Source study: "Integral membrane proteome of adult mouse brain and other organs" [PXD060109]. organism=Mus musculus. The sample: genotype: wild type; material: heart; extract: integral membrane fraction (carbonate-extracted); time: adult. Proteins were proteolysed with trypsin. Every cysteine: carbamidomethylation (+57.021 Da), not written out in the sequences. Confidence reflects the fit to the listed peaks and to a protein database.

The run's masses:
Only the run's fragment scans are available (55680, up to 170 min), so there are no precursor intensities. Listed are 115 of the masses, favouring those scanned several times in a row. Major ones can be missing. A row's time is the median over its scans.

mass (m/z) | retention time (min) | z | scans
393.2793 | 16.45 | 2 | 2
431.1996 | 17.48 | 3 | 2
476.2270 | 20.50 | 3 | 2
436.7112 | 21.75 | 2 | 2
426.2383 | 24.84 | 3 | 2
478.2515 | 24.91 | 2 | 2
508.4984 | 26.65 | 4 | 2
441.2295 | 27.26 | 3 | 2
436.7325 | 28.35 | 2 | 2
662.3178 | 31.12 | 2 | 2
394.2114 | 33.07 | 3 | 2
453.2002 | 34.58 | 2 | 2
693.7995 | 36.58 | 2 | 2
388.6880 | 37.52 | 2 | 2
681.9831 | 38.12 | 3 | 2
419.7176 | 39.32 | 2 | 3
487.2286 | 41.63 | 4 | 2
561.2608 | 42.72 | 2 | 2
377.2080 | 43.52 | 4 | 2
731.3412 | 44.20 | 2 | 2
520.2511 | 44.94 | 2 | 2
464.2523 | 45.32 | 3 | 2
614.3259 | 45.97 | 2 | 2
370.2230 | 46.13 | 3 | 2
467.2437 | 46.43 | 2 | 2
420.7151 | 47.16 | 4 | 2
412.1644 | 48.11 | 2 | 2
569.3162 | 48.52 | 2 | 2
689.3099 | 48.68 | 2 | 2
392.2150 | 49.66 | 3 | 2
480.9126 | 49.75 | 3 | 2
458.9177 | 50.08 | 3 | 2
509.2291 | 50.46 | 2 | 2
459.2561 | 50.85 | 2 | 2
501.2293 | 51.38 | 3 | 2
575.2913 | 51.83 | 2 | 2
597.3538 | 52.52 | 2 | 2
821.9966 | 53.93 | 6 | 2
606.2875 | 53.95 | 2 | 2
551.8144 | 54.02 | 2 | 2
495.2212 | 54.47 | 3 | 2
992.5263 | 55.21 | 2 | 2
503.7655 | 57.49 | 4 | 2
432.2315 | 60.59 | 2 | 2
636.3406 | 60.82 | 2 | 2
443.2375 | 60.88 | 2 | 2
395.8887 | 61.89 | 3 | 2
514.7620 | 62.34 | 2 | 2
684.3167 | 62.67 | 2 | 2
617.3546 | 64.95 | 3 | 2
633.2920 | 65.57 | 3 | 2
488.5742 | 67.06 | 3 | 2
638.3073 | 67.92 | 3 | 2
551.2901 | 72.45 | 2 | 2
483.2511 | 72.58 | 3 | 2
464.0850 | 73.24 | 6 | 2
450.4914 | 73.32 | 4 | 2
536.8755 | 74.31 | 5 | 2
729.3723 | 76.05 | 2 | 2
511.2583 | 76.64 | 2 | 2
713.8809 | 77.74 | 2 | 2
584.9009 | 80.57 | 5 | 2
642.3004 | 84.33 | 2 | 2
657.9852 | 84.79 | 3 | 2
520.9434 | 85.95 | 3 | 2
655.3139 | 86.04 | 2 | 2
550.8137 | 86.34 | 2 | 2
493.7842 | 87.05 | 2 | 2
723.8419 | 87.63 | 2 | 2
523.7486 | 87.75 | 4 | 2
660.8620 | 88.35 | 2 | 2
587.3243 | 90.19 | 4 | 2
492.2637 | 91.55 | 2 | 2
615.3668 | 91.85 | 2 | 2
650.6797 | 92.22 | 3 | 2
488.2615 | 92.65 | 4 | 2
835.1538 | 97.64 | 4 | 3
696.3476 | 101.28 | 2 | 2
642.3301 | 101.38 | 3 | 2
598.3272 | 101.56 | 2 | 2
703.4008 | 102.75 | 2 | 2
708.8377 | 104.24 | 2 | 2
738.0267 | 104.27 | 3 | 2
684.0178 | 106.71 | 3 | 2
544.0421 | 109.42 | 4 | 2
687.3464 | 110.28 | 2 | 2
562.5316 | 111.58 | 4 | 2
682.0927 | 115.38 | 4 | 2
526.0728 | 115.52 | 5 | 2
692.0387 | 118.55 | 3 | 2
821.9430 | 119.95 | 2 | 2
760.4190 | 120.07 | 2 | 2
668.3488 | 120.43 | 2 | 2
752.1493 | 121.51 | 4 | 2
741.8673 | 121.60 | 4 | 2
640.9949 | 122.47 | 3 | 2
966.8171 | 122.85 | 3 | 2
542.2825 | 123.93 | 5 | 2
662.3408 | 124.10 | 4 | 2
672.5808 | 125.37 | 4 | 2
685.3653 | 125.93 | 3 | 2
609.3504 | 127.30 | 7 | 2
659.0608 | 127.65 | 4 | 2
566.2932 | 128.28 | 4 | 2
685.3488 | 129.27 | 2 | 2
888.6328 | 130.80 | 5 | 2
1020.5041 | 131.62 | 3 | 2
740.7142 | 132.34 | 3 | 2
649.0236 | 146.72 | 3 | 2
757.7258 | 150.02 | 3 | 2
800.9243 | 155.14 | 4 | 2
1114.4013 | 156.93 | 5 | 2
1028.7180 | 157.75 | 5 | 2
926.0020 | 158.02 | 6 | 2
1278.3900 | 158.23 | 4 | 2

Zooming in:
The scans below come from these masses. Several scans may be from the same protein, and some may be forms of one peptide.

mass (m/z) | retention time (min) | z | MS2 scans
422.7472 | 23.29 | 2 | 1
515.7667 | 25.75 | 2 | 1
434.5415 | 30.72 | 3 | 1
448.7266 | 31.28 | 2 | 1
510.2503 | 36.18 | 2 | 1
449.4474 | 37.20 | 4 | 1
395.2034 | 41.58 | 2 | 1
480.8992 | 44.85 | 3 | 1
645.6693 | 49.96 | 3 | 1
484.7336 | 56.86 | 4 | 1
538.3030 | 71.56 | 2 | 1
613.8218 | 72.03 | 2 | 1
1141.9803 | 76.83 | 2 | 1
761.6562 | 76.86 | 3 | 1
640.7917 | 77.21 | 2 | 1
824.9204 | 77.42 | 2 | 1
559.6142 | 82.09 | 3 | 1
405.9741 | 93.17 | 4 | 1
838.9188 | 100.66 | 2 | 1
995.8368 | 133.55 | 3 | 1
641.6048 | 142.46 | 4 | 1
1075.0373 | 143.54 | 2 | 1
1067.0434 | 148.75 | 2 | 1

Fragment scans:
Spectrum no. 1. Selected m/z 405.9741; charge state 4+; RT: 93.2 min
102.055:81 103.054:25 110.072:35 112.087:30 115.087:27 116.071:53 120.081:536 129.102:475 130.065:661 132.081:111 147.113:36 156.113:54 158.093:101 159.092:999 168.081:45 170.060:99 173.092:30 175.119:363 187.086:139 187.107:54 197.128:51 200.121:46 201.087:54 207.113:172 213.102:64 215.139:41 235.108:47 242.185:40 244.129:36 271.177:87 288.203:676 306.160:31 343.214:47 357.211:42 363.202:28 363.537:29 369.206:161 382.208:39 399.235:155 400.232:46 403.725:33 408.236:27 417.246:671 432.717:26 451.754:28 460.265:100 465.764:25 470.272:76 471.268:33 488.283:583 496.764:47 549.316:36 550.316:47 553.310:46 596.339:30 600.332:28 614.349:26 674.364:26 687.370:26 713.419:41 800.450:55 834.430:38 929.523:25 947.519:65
Ions assigned:
159.092	Imm-W
288.203	y2
417.246	y3
488.283	y4
120.081	Imm-F
175.119	y1
207.113	int SF-CO
399.235	y3-H2O
158.093	y1-NH3
271.177	y2-NH3
102.055	Imm-E
470.272	y4-H2O
947.519	b8
800.450	b7
201.087	int AE
187.107	int VS
235.108	int SF
200.121	y3-H2O++
357.211	b3
713.419	b6
242.185	b2
244.129	int KD
596.339	b5-H2O
112.087	Imm-R-NH3
173.092	int AE-CO
614.349	b5
674.364	y5
Leading candidate: LKDKEVSFWAELR, probability 0.98

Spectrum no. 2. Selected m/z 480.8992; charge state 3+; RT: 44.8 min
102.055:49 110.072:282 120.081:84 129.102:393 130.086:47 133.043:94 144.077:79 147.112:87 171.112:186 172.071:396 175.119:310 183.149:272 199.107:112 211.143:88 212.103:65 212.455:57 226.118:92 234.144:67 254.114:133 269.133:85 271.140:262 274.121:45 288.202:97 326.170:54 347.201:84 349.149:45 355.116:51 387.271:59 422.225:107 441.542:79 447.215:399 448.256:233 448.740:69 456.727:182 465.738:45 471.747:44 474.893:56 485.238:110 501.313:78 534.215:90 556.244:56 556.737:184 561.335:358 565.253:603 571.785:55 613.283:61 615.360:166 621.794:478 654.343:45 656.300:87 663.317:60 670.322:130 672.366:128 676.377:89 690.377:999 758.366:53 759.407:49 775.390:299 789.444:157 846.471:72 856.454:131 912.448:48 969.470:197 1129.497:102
Ions assigned:
565.253	y9++
621.794	y10++
447.215	y11+++
175.119	y1
775.390	y6
110.072	Imm-H
969.470	y8
171.112	a2
556.737	y9-NH3++
456.727	y7++
615.360	y5
670.322	y11++
199.107	b2
485.238	y8++
1129.497	y9
288.202	y2
133.043	Imm-C(cam)
501.313	y4
613.283	y10-NH3++
387.271	y3
474.893	precursor-H2O+++
758.366	y6-NH3
355.116	int CGH
912.448	y7
Leading candidate: TPLCGHCNNVIR, probability 0.99

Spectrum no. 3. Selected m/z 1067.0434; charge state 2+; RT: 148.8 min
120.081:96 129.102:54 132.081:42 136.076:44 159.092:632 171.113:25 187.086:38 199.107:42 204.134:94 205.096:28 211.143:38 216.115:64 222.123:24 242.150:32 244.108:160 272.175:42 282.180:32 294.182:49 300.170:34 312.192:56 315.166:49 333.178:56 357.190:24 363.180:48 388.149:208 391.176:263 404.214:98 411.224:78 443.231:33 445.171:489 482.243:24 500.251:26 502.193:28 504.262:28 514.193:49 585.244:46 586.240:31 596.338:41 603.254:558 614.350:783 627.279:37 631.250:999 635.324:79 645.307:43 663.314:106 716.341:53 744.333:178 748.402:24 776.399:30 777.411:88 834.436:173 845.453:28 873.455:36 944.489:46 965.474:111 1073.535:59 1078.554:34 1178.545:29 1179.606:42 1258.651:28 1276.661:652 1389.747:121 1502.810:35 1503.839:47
Ions assigned:
631.250	b5
614.350	y6
1276.661	y12
159.092	Imm-W
603.254	a5
445.171	b4
391.176	int FGW
388.149	b3
744.333	b6
834.436	y8
244.108	int GW
1389.747	y13
965.474	y9
663.314	int PTLMGY
404.214	y4
120.081	Imm-F
204.134	y2
777.411	y7
411.224	int PLAE
312.192	int IPT
333.178	y3
129.102	y1-H2O
716.341	a6
315.166	y3-H2O
294.182	int IPT-H2O
136.076	Imm-Y
272.175	int WI-CO
1179.606	y11
199.107	int PT
596.338	y6-H2O
211.143	int IP
300.170	int WI
1078.554	y10
443.231	int PTLM
282.180	int PLA
1258.651	y12-H2O
205.096	int FG
504.262	int FGWI
500.251	int PTLMG
171.113	int PT-CO
357.190	int GWI
Leading candidate: (pyro)-QEFGWIIPTLMGYPLAEGK, probability 0.99

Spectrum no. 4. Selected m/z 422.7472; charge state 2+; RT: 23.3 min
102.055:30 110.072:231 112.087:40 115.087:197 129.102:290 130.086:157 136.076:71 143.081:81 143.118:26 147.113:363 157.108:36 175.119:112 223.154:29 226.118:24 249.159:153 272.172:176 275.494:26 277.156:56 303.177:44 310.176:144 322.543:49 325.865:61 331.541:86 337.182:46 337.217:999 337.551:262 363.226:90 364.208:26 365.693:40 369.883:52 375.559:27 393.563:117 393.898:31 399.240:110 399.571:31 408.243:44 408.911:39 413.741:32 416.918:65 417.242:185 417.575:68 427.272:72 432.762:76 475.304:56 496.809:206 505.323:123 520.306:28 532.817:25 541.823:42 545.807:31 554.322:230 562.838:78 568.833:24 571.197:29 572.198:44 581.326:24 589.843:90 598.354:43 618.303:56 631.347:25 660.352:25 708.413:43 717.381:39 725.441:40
Ions assigned: no ion series assigned
Leading candidate: no reliable match

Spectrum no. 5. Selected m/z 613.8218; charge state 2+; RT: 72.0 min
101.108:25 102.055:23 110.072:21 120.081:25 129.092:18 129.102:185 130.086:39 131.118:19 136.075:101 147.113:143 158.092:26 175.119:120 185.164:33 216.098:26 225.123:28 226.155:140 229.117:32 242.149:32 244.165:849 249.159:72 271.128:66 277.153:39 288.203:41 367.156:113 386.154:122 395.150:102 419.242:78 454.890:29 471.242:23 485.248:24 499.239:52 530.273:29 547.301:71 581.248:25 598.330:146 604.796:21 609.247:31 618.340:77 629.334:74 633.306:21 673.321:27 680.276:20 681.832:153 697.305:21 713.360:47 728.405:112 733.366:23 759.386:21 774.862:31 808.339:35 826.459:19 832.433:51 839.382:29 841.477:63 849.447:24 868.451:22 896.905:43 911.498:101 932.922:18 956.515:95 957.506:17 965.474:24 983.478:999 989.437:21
Ions assigned:
983.478	b8
244.165	y2
129.102	y1-H2O
147.113	y1
226.155	y2-H2O
386.154	b3
728.405	y6
956.515	y8
629.334	y5
271.128	b2
499.239	b4
130.086	y1-NH3
229.117	int ID
101.108	Imm-K
485.248	int VNRD
965.474	b8-H2O
102.055	Imm-E
471.242	a4
868.451	b7
Leading candidate: (fo)-EIDLVNRDPK, probability 0.90

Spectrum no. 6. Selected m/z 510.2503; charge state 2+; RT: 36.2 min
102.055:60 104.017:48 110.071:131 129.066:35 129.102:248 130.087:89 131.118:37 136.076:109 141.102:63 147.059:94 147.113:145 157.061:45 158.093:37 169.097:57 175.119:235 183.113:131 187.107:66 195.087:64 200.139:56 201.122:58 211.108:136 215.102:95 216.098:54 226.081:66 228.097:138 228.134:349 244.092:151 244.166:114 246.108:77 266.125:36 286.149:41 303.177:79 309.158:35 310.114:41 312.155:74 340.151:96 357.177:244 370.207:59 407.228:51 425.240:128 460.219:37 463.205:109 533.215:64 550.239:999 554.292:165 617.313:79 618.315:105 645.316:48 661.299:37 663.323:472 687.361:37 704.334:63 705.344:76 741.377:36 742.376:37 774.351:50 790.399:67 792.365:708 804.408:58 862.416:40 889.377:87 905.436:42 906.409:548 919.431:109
Ions assigned:
550.239	y5
792.365	y7
906.409	y8
663.323	y6
228.134	b2
357.177	b3
175.119	y1
244.092	int NE
211.108	b2-NH3
183.113	int IS-H2O
463.205	y4
340.151	b3-NH3
889.377	y8-NH3
303.177	y3
226.081	int NE-H2O
533.215	y5-NH3
102.055	Imm-E
201.122	int IS
200.139	a2
216.098	int NE-CO
774.351	b7
645.316	y6-H2O
286.149	y3-NH3
158.093	y1-NH3
129.066	int GA
Leading candidate: INEISCGAR, probability 0.99

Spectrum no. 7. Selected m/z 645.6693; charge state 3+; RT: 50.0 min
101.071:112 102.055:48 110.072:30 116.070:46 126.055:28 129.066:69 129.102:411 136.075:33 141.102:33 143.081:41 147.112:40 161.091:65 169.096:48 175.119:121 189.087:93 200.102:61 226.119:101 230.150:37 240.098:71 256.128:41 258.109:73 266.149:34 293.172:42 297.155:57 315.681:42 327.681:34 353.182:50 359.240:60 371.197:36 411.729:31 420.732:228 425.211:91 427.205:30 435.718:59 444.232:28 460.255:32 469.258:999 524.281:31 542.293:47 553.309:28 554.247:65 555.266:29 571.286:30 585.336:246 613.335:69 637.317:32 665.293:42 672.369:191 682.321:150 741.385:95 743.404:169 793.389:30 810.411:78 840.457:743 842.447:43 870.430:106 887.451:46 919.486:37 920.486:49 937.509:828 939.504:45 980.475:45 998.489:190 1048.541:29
Ions assigned:
469.258	y9++
937.509	y9
840.457	y8
585.336	y5
420.732	y8++
672.369	y6
998.489	b9
743.404	y7
175.119	y1
101.071	Imm-Q
870.430	b8
226.119	int PQ
741.385	b7
189.087	b2
425.211	int PQAQ
258.109	int QE
240.098	int QE-H2O
613.335	b6
161.091	a2
200.102	int QA
359.240	y3
435.718	b8++
297.155	int PQA
353.182	int PPAS
920.486	y9-NH3
102.055	Imm-E
169.096	int PA
542.293	b5
980.475	b9-H2O
293.172	y5++
256.128	int PAS
230.150	int TK
371.197	b7++
266.149	int PPA
327.681	y6-H2O++
141.102	int PA-CO
460.255	y9-H2O++
411.729	y8-H2O++
524.281	b5-H2O
427.205	b8-NH3++
1048.541	y10-NH3
Leading candidate: STKPQAQEQPPASPEALR, probability 0.99

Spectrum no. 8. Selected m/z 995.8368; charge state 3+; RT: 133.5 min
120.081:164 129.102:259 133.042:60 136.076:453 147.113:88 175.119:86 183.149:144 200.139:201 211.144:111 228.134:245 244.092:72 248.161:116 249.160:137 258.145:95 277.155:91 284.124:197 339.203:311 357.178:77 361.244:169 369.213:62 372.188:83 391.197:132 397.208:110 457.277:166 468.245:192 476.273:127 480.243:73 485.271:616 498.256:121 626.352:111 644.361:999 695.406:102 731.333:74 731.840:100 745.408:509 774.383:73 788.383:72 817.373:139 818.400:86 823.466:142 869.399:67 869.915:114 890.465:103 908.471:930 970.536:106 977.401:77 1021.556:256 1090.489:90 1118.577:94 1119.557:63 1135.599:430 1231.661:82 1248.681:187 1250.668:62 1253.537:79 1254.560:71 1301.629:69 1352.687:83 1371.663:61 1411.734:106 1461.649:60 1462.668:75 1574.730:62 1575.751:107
Ions assigned:
644.361	y6
908.471	y8
485.271	b4
745.408	y7
136.076	Imm-Y
1135.599	y10
339.203	b6-H2O++
129.102	y1-H2O
1021.556	y9
228.134	int NI
200.139	int NI-CO
284.124	int PAD
468.245	b4-NH3
1248.681	y11
361.244	y3
457.277	a4
120.081	Imm-F
183.149	int IP-CO
823.466	b7
249.160	int LY-CO
391.197	int YLN
476.273	y4
498.256	int PADLT
248.161	y2
211.144	int IP
626.352	y6-H2O
397.208	int PADL
970.536	b8
1411.734	y12
890.465	y8-H2O
695.406	b6
731.840	b12++ iso1
258.145	b2
1118.577	y10-NH3
277.155	int LY
147.113	y1
372.188	b3
1231.661	y11-NH3
357.178	int ENI
731.333	b12++
244.092	int EN
1301.629	b11
869.399	b14++
1574.730	b13
1461.649	b12
133.042	Imm-C(cam)
Leading candidate: KENIPLQFSEDCLYLNIYTPADLTK, probability 0.99

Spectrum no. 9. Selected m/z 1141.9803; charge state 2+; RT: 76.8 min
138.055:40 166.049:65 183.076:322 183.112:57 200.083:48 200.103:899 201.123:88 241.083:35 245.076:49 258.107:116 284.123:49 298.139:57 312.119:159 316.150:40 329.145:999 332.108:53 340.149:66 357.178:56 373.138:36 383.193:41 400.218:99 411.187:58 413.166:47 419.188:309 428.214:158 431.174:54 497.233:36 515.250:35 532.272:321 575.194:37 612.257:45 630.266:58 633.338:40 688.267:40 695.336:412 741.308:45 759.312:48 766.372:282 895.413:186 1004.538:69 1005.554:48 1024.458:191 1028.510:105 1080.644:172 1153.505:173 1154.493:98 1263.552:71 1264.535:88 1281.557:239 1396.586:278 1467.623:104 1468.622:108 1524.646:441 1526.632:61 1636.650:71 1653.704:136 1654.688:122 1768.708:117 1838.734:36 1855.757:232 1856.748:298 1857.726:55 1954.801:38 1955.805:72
Ions assigned:
329.145	b3
200.103	b2
1524.646	y13
695.336	y5
183.076	b2-NH3
532.272	y4
419.188	y3
1856.748	y16 iso1
766.372	y6
1396.586	y11
1281.557	y10
1855.757	y16
1024.458	y8
895.413	y7
1153.505	y9
312.119	b3-NH3
428.214	b4
1768.708	y15
258.107	int QE
1468.622	y12 iso1
1467.623	y12
400.218	a4
1264.535	y10-NH3
1955.805	y17 iso1
1636.650	y14-NH3
1263.552	y10-H2O
411.187	b4-NH3
630.266	b6
298.139	int EVS-H2O
357.178	int QEV
431.174	int EVSD
332.108	int SDE
245.076	y2-H2O
759.312	b7
612.257	b6-H2O
741.308	b7-H2O
316.150	int EVS
1954.801	y17
1838.734	y16-NH3
497.233	b5-H2O
373.138	int DQE
515.250	b5
Leading candidate: AQEVSDEGADQEEEAYLRED, probability 0.99

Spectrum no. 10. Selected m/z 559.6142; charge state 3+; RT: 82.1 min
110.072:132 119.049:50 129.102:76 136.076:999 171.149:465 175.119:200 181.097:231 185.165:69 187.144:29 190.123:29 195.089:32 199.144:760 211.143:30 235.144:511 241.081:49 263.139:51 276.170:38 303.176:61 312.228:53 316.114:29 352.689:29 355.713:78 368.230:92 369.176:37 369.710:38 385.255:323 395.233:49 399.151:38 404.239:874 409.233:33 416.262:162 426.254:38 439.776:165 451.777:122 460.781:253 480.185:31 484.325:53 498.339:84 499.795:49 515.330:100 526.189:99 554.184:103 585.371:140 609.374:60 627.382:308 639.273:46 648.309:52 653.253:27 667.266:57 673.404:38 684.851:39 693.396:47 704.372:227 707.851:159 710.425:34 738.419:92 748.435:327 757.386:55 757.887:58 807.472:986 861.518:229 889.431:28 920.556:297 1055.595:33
Ions assigned:
136.076	Imm-Y
235.144	a2
748.435	y6
385.255	y3
861.518	y7
175.119	y1
707.851	y12++
585.371	y5
110.072	Imm-H
368.230	y3-NH3
757.887	y13++ iso1
757.386	y13++
484.325	y4
263.139	b2
499.795	y8++
1055.595	y9
Leading candidate: YVDS(fo)EGHLYTVPIR, probability 0.85; or none of these, probability 0.15

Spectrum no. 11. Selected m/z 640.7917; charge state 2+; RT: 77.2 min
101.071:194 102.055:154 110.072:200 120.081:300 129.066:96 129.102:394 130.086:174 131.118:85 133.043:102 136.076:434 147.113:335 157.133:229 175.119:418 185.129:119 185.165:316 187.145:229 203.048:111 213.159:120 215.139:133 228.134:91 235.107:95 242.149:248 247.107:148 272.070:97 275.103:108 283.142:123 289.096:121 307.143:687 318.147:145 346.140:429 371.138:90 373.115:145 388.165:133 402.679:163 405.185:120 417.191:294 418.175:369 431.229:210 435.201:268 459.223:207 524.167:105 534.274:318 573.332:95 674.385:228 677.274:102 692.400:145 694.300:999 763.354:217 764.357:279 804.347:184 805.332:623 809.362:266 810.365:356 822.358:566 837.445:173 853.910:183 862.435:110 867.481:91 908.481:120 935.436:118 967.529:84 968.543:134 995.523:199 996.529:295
Ions assigned:
694.300	y5
307.143	y2
805.332	y6-NH3
822.358	y6
136.076	Imm-Y
346.140	b3
129.102	y1-H2O
418.175	y3-NH3
147.113	y1
534.274	y4
417.191	y3-H2O
435.201	y3
242.149	int LQ
157.133	int AL-CO
431.229	a4
459.223	b4
101.071	Imm-Q
130.086	y1-NH3
247.107	a2
318.147	a3
388.165	int QCV
289.096	int QC
185.129	int AL
935.436	y7
275.103	b2
677.274	y5-NH3
133.043	Imm-C(cam)
235.107	int YA
228.134	int VQ
Leading candidate: (pyro)-QYALQCVQCK, probability 0.99

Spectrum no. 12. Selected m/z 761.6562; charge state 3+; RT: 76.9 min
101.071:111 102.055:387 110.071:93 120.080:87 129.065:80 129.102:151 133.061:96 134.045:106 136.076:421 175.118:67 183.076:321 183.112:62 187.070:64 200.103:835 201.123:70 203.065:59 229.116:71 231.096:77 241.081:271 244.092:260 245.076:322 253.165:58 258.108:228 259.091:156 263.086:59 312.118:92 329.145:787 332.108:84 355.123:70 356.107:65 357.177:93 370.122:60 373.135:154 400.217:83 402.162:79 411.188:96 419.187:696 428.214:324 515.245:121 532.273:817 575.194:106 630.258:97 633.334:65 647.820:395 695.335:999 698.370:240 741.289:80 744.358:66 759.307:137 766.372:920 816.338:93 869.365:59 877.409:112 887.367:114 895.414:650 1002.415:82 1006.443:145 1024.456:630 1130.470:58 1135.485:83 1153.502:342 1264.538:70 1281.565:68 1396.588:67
Same neutral mass as scan 9, in a different charge state and at about the same time. Recurring here: scan 9's y4, y5, y6, y7, y8, y9, y10 and y11.
Ions assigned:
695.335	y5
766.372	y6
200.103	b2
532.273	y4
329.145	b3
419.187	y3
895.414	y7
1024.456	y8
136.076	Imm-Y
102.055	Imm-E
1153.502	y9
428.214	b4
245.076	y2-H2O
183.076	b2-NH3
241.081	int EE-H2O
244.092	int DQ
258.108	int QE
259.091	int EE
373.135	int DQE
1006.443	y8-H2O
759.307	b7
515.245	b5
887.367	b9
877.409	y7-H2O
101.071	Imm-Q
134.045	y1
411.188	b4-NH3
816.338	b8
357.177	int QEV
312.118	b3-NH3
332.108	int SDE
1135.485	y9-H2O
400.217	a4
129.065	int GA
402.162	y3-NH3
231.096	int EE-CO
229.116	int EV
201.123	int EV-CO
1264.538	y10-NH3
355.123	int DQE-H2O
1281.565	y10
1396.588	y11
187.070	int EG
263.086	y2
203.065	int SD
869.365	b9-H2O
1130.470	b11
Leading candidate: AQEVSDEGADQEEEAYLRED, probability 0.99

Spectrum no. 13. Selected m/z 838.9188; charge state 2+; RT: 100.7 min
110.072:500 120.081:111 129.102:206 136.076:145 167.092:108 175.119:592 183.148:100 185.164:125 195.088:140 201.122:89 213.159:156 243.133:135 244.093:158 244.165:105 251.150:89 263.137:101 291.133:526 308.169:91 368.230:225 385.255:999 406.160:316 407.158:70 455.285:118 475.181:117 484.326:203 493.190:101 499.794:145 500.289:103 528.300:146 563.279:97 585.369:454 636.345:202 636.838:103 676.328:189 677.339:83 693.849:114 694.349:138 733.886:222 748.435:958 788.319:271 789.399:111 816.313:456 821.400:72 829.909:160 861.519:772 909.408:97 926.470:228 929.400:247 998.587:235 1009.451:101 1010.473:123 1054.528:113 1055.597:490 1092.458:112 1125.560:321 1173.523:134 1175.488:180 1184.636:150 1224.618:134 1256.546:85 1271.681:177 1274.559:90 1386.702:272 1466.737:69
Same neutral mass as scan 10, at another charge, but 19 min later. A modification may sit on another residue here, which would move the fragments between the two sites. Shared peaks include scan 10's y1, y3, y4, y5, y6, y7, y8++ and y9.
Ions assigned:
385.255	y3
748.435	y6
861.519	y7
175.119	y1
291.133	b2
110.072	Imm-H
1055.597	y9
816.313	b7
585.369	y5
406.160	b3
1386.702	y12
788.319	a7
929.400	b8
998.587	y8
368.230	y3-NH3
484.326	y4
636.345	y11++
1175.488	b10-H2O
1271.681	y11
829.909	precursor-H2O++
1184.636	y10
528.300	y9++
136.076	Imm-Y
499.794	y8++
195.088	int GH
694.349	y12++ iso1
475.181	b4-H2O
693.849	y12++
1092.458	b9
167.092	int GH-CO
263.137	a2
493.190	b4
308.169	int GHL
1274.559	b11-H2O
201.122	int TV
251.150	int HL
Leading candidate: (fo)-YVDSEGHLYTVPIR, probability 0.80; or none of these, probability 0.20

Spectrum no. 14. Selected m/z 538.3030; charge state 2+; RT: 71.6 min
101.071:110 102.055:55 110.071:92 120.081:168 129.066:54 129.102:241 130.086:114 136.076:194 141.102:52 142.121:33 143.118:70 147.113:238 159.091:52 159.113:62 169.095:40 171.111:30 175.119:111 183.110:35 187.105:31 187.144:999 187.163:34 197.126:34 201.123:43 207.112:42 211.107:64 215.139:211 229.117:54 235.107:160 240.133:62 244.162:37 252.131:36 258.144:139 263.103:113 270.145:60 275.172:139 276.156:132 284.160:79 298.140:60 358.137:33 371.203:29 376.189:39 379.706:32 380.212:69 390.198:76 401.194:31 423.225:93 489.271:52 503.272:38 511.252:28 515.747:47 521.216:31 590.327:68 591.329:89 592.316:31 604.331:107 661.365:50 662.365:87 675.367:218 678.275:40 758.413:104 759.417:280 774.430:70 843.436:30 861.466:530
Ions assigned:
187.144	a2
861.466	y9
129.102	y1-H2O
147.113	y1
675.367	y7
215.139	b2
258.144	y3-NH3
275.172	y3
130.086	y1-NH3
101.071	int GA-CO
604.331	y6
284.160	b3-H2O
390.198	y4
774.430	y8
143.118	int VA-CO
129.066	int GA
229.117	int LD
201.123	y2-NH3
197.126	b2-H2O
171.111	int VA
Leading candidate: TISVATLDGAK, probability 0.99

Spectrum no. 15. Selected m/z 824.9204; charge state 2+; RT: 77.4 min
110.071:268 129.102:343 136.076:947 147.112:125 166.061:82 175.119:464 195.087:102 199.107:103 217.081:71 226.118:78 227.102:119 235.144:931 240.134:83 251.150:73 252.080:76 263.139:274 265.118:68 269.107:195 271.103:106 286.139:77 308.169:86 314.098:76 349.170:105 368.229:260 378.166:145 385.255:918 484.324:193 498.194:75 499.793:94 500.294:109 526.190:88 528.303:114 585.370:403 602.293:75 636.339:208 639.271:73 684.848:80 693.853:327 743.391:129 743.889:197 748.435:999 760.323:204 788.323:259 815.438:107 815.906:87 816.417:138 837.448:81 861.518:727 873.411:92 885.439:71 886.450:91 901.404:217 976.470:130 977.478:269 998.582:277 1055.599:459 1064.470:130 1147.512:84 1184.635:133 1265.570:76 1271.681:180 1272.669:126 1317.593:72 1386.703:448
Relative to scan 10, the neutral mass is about 27.99 Da lighter. The peaks in common include that scan's y1, y3, y4, y5, y6, y7, y8++ and y9. Moved by the same mass, divided by the ion's charge: that scan's y12++ to 693.853, y13++ to 743.391.
Ions assigned:
748.435	y6
136.076	Imm-Y
235.144	a2
385.255	y3
861.518	y7
175.119	y1
1055.599	y9
1386.703	y12
585.370	y5
693.853	y12++
998.582	y8
263.139	b2
110.071	Imm-H
368.229	y3-NH3
788.323	b7
901.404	b8
636.339	y11++
760.323	a7
743.889	y13++ iso1
484.324	y4
1271.681	y11
378.166	b3
1184.635	y10
1064.470	b9
743.391	y13++
528.303	y9++
500.294	y8++ iso1
195.087	int GH
499.793	y8++
873.411	a8
308.169	int GHL
1147.512	b10-H2O
684.848	y12-H2O++
251.150	int HL
217.081	int SE
265.118	int YT
Leading candidate: YVDSEGHLYTVPIR, probability 0.99

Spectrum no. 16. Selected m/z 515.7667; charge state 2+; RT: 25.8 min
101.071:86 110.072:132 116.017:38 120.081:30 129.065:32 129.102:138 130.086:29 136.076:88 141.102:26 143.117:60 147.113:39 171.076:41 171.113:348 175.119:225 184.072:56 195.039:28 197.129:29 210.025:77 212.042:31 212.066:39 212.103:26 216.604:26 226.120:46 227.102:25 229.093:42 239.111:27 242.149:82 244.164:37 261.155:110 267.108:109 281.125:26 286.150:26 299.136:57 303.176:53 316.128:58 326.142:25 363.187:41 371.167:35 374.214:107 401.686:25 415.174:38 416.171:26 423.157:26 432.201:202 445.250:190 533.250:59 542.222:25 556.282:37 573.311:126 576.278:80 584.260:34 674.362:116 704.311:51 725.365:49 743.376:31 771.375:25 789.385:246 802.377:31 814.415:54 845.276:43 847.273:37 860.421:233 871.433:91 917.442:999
Ions assigned:
917.442	y9
171.113	b2
789.385	y7
860.421	y8
175.119	y1
445.250	y4
573.311	y5
674.362	y6
374.214	y3
101.071	Imm-Q
242.149	b3
143.117	a2
303.176	y2
556.282	y5-NH3
129.065	int GA
286.150	y2-NH3
771.375	y7-H2O
Leading candidate: IGAS(fo)TQAAQR, probability 0.90

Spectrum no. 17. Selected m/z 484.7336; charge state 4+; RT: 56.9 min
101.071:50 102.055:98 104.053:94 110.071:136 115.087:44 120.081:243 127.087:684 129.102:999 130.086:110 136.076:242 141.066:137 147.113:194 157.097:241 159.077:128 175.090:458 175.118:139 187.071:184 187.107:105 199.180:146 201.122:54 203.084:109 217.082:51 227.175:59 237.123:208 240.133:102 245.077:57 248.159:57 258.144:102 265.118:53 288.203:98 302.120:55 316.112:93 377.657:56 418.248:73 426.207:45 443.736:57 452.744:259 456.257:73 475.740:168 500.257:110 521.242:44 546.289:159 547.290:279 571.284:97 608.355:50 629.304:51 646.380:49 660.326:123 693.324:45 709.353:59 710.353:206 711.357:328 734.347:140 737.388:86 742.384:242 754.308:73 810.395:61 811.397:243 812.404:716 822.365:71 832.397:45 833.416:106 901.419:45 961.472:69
Ions assigned:
129.102	y1-H2O
175.090	a2
136.076	Imm-Y
147.113	y1
734.347	y6
110.071	Imm-H
130.086	y1-NH3
203.084	b2
833.416	y7
102.055	Imm-E
571.284	y5
104.053	Imm-M
316.112	int ADE
456.257	y4
961.472	y8
248.159	y2
101.071	Imm-Q
Leading candidate: AMADEVTEKQVYDAHTK, probability 0.99

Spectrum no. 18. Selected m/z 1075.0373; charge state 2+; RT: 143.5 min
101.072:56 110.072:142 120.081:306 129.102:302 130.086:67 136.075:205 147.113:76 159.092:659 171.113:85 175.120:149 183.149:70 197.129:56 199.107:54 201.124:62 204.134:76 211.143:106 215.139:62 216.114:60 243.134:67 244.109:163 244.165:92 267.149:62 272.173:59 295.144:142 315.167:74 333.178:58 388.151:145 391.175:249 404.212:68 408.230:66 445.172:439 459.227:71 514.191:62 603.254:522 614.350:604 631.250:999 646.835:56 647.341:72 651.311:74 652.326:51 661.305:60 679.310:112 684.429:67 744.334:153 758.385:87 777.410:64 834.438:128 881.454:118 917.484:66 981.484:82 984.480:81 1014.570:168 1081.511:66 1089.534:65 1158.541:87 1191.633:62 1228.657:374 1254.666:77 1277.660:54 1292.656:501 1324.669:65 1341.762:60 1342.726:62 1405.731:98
Relative to scan 3, the neutral mass is about 15.99 Da heavier. Recurring here: that scan's b5, b6, y2, y3, y4, y6, y7 and y8. Shifted by that mass: scan 3's y9 to 981.484, y12 to 1292.656, y13 to 1405.731.
Ions assigned:
631.250	b5
159.092	Imm-W
614.350	y6
603.254	a5
1292.656	y12
445.172	b4
1228.657	y12-CH4SO
120.081	Imm-F
129.102	y1-H2O
391.175	int FGW
136.075	Imm-Y
244.109	int GW
744.334	b6
388.151	b3
834.438	y8
881.454	y16++
679.310	int PTLM(ox)GY
211.143	int IP
1405.731	y13
171.113	int PT-CO
981.484	y9
147.113	y1
204.134	y2
315.167	y3-H2O
647.341	y12++ iso1
459.227	int PTLM(ox)
183.149	int IP-CO
404.212	y4
130.086	y1-NH3
777.410	y7
215.139	int TL
216.114	int GW-CO
333.178	y3
646.835	y12++
101.072	Imm-Q
197.129	int TL-H2O
199.107	int PT
Leading candidate: (pyro)-QEFGWIIPTLM(ox)GYPLAEGK, probability 0.99

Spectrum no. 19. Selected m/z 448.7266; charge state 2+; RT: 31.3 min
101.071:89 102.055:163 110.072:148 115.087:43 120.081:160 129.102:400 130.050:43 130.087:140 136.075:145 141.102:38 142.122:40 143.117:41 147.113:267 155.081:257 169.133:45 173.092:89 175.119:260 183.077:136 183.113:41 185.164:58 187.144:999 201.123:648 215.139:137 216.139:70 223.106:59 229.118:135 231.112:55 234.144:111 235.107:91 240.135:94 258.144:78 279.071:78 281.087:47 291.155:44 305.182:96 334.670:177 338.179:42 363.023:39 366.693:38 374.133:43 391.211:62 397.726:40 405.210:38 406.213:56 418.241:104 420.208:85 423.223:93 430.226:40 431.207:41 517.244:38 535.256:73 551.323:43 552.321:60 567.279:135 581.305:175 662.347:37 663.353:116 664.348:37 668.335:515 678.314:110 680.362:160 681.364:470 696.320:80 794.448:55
Ions assigned:
201.123	a2
668.335	y5
175.119	y1
334.670	y5++
581.305	y4
136.075	Imm-Y
229.118	b2
418.241	y3
391.211	y6++
291.155	y4++
Leading candidate: DLSYKDR, probability 0.80; or none of these, probability 0.20

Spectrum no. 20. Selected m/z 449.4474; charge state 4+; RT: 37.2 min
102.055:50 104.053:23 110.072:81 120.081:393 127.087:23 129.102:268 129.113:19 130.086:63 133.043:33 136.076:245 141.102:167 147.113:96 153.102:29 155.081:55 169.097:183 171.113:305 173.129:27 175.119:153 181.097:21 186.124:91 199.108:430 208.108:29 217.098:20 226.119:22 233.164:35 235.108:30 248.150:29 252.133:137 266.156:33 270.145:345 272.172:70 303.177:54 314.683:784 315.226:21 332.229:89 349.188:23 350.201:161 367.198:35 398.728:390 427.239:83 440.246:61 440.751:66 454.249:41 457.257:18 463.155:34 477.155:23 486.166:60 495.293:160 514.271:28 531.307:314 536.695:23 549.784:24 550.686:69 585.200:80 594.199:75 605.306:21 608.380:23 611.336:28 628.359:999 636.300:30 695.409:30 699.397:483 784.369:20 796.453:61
Ions assigned:
120.081	Imm-F
129.102	y1-H2O
136.076	Imm-Y
495.293	y4
147.113	y1
332.229	y3
110.072	Imm-H
585.200	b9-H2O++
594.199	b9++
550.686	b8++
130.086	y1-NH3
486.166	b7++
102.055	Imm-E
133.043	Imm-C(cam)
695.409	y6
235.108	a2
248.150	y4++
608.380	y5
Leading candidate: FDCHHCNESLYGKK, probability 0.90

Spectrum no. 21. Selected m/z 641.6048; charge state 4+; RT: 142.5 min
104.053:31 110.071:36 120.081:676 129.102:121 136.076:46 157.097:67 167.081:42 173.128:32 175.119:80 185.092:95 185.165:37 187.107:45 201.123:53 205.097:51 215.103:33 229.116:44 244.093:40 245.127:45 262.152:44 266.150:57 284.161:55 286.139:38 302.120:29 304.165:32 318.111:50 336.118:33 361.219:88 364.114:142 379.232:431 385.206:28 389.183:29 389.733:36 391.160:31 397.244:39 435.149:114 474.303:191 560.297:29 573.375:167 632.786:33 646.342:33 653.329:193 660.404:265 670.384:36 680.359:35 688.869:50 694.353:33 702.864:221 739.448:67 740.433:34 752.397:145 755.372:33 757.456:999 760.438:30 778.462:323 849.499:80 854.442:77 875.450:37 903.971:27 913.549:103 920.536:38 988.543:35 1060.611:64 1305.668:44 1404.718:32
Ions assigned:
757.456	y7
120.081	Imm-F
379.232	y7++
660.404	y6
702.864	b12++
653.329	b11++
474.303	y4
573.375	y5
752.397	b13++
129.102	b2++
913.549	y9
185.092	int PS
361.219	y3
175.119	y1
854.442	b15++
739.448	y7-H2O
157.097	int GV
1060.611	y10
266.150	int VPS-H2O
284.161	int VPS
201.123	int DL-CO
205.097	int FG
318.111	int MAD
245.127	y2-NH3
187.107	int SV
229.116	int DL
262.152	y2
167.081	int PS-H2O
244.093	int QD
397.244	int PSVI
286.139	int ADV
988.543	b8
740.433	y7-NH3
215.103	int DV
694.353	b12-NH3++
1404.718	b12
304.165	int VFG
391.160	int FQD
104.053	Imm-M
760.438	b6
560.297	b9++
385.206	int ADVV
903.971	b16++
Leading candidate: KKDLFQDLMADVVFGVPSVIVSR, probability 0.99

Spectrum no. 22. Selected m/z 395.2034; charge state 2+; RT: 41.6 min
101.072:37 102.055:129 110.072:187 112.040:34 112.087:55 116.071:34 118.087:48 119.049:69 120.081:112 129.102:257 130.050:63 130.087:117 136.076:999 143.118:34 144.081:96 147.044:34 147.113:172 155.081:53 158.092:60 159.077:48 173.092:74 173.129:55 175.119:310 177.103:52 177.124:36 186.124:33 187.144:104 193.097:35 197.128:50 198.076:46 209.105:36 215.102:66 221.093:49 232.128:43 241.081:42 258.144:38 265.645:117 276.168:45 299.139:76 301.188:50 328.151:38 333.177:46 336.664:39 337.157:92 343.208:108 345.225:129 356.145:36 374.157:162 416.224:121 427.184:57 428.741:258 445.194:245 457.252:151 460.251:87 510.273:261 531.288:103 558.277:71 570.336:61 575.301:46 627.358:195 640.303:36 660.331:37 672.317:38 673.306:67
Ions assigned:
445.194	b4
110.072	Imm-H
374.157	b3
558.277	b5
215.102	y2-NH3
427.184	b4-H2O
118.087	y1
232.128	y2
336.664	b6++
328.151	b6-NH3++
672.317	b6
209.105	a2
356.145	b3-H2O
Leading candidate: (fo)-HAHAINV, probability 0.75; or none of these, probability 0.25

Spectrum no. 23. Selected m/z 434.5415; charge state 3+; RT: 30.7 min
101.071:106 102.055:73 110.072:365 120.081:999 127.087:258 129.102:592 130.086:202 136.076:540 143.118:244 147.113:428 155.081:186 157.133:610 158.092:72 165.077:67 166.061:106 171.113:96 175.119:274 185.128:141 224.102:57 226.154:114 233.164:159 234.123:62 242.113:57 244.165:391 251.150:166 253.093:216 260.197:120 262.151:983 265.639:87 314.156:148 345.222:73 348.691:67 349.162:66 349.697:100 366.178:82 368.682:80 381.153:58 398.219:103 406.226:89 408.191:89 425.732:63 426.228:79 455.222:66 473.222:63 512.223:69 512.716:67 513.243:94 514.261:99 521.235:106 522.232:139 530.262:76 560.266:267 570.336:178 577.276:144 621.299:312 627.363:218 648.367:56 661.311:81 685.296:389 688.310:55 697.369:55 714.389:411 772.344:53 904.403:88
Ions assigned:
129.102	y1-H2O
147.113	y1
130.086	y1-NH3
101.071	a1
513.243	b4
661.311	y5
102.055	Imm-E
772.344	y6-NH3
Leading candidate: QQQQQQEEQK, probability 0.90
Likely also present: GPSGPQGIR [z=2] - b2 155.081, y1 175.119, b3 242.113, y3 345.222, y5 570.336, y7 714.389

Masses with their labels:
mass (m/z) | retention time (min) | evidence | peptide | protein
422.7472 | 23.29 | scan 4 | unknown | -
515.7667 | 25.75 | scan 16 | IGAS(fo)TQAAQR | Ces1d
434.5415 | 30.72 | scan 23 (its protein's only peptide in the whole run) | QQQQQQEEQK | Gigyf1 (rests on one peptide)
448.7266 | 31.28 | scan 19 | DLSYKDR (uncertain) | Fhl2, if the peptide is right
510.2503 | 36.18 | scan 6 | INEISCGAR | Vldlr
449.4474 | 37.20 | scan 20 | FDCHHCNESLYGKK | Fhl2
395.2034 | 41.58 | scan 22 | (fo)-HAHAINV (uncertain) | Ldb3, if the peptide is right
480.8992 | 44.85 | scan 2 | TPLCGHCNNVIR | Ldb3
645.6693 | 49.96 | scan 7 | STKPQAQEQPPASPEALR | Prodh
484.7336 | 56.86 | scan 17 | AMADEVTEKQVYDAHTK | Cav1
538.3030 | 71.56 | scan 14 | TISVATLDGAK | Vldlr
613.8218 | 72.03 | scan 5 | (fo)-EIDLVNRDPK | Cav1 (or a close relative)
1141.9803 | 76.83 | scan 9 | AQEVSDEGADQEEEAYLRED | Diablo
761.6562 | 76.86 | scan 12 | AQEVSDEGADQEEEAYLRED | Diablo
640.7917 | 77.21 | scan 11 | (pyro)-QYALQCVQCK | Fhl2
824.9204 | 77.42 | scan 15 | YVDSEGHLYTVPIR | Cav1
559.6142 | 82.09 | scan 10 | YVDS(fo)EGHLYTVPIR | Cav1
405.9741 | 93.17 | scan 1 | LKDKEVSFWAELR | Ces1d
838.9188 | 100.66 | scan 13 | (fo)-YVDSEGHLYTVPIR (uncertain) | Cav1, if the peptide is right
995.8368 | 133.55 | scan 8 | KENIPLQFSEDCLYLNIYTPADLTK | Ces1d
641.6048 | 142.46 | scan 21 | KKDLFQDLMADVVFGVPSVIVSR | Ces1d
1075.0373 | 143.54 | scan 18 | (pyro)-QEFGWIIPTLM(ox)GYPLAEGK | Ces1d
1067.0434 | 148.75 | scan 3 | (pyro)-QEFGWIIPTLMGYPLAEGK | Ces1d

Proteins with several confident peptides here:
- Scans 1, 3, 8, 16, 18 and 21: 5 peptides of Carboxylesterase 1D (Ces1d, Q8VCT4). These scans cover residues 105-129, 352-370, 411-433 and 527-549 of its 565 residues.
- Scans 5, 10, 15 and 17: 3 peptides of Caveolin-1 (Cav1, P49817). These scans cover residues 6-19 and 31-57 of its 178 residues. 1 of the peptides could also come from a close relative. Scan 13 may belong here too.
- Scans 6 and 14: 2 peptides of Very low-density lipoprotein receptor (Vldlr, P98156). These scans cover residues 115-123 and 536-546 of its 873 residues.
- Scans 11 and 20: 2 peptides of Four and a half LIM domains protein 2 (Fhl2, O70433). These scans cover residues 5-18 and 157-166 of its 279 residues. Scan 19 may belong here too.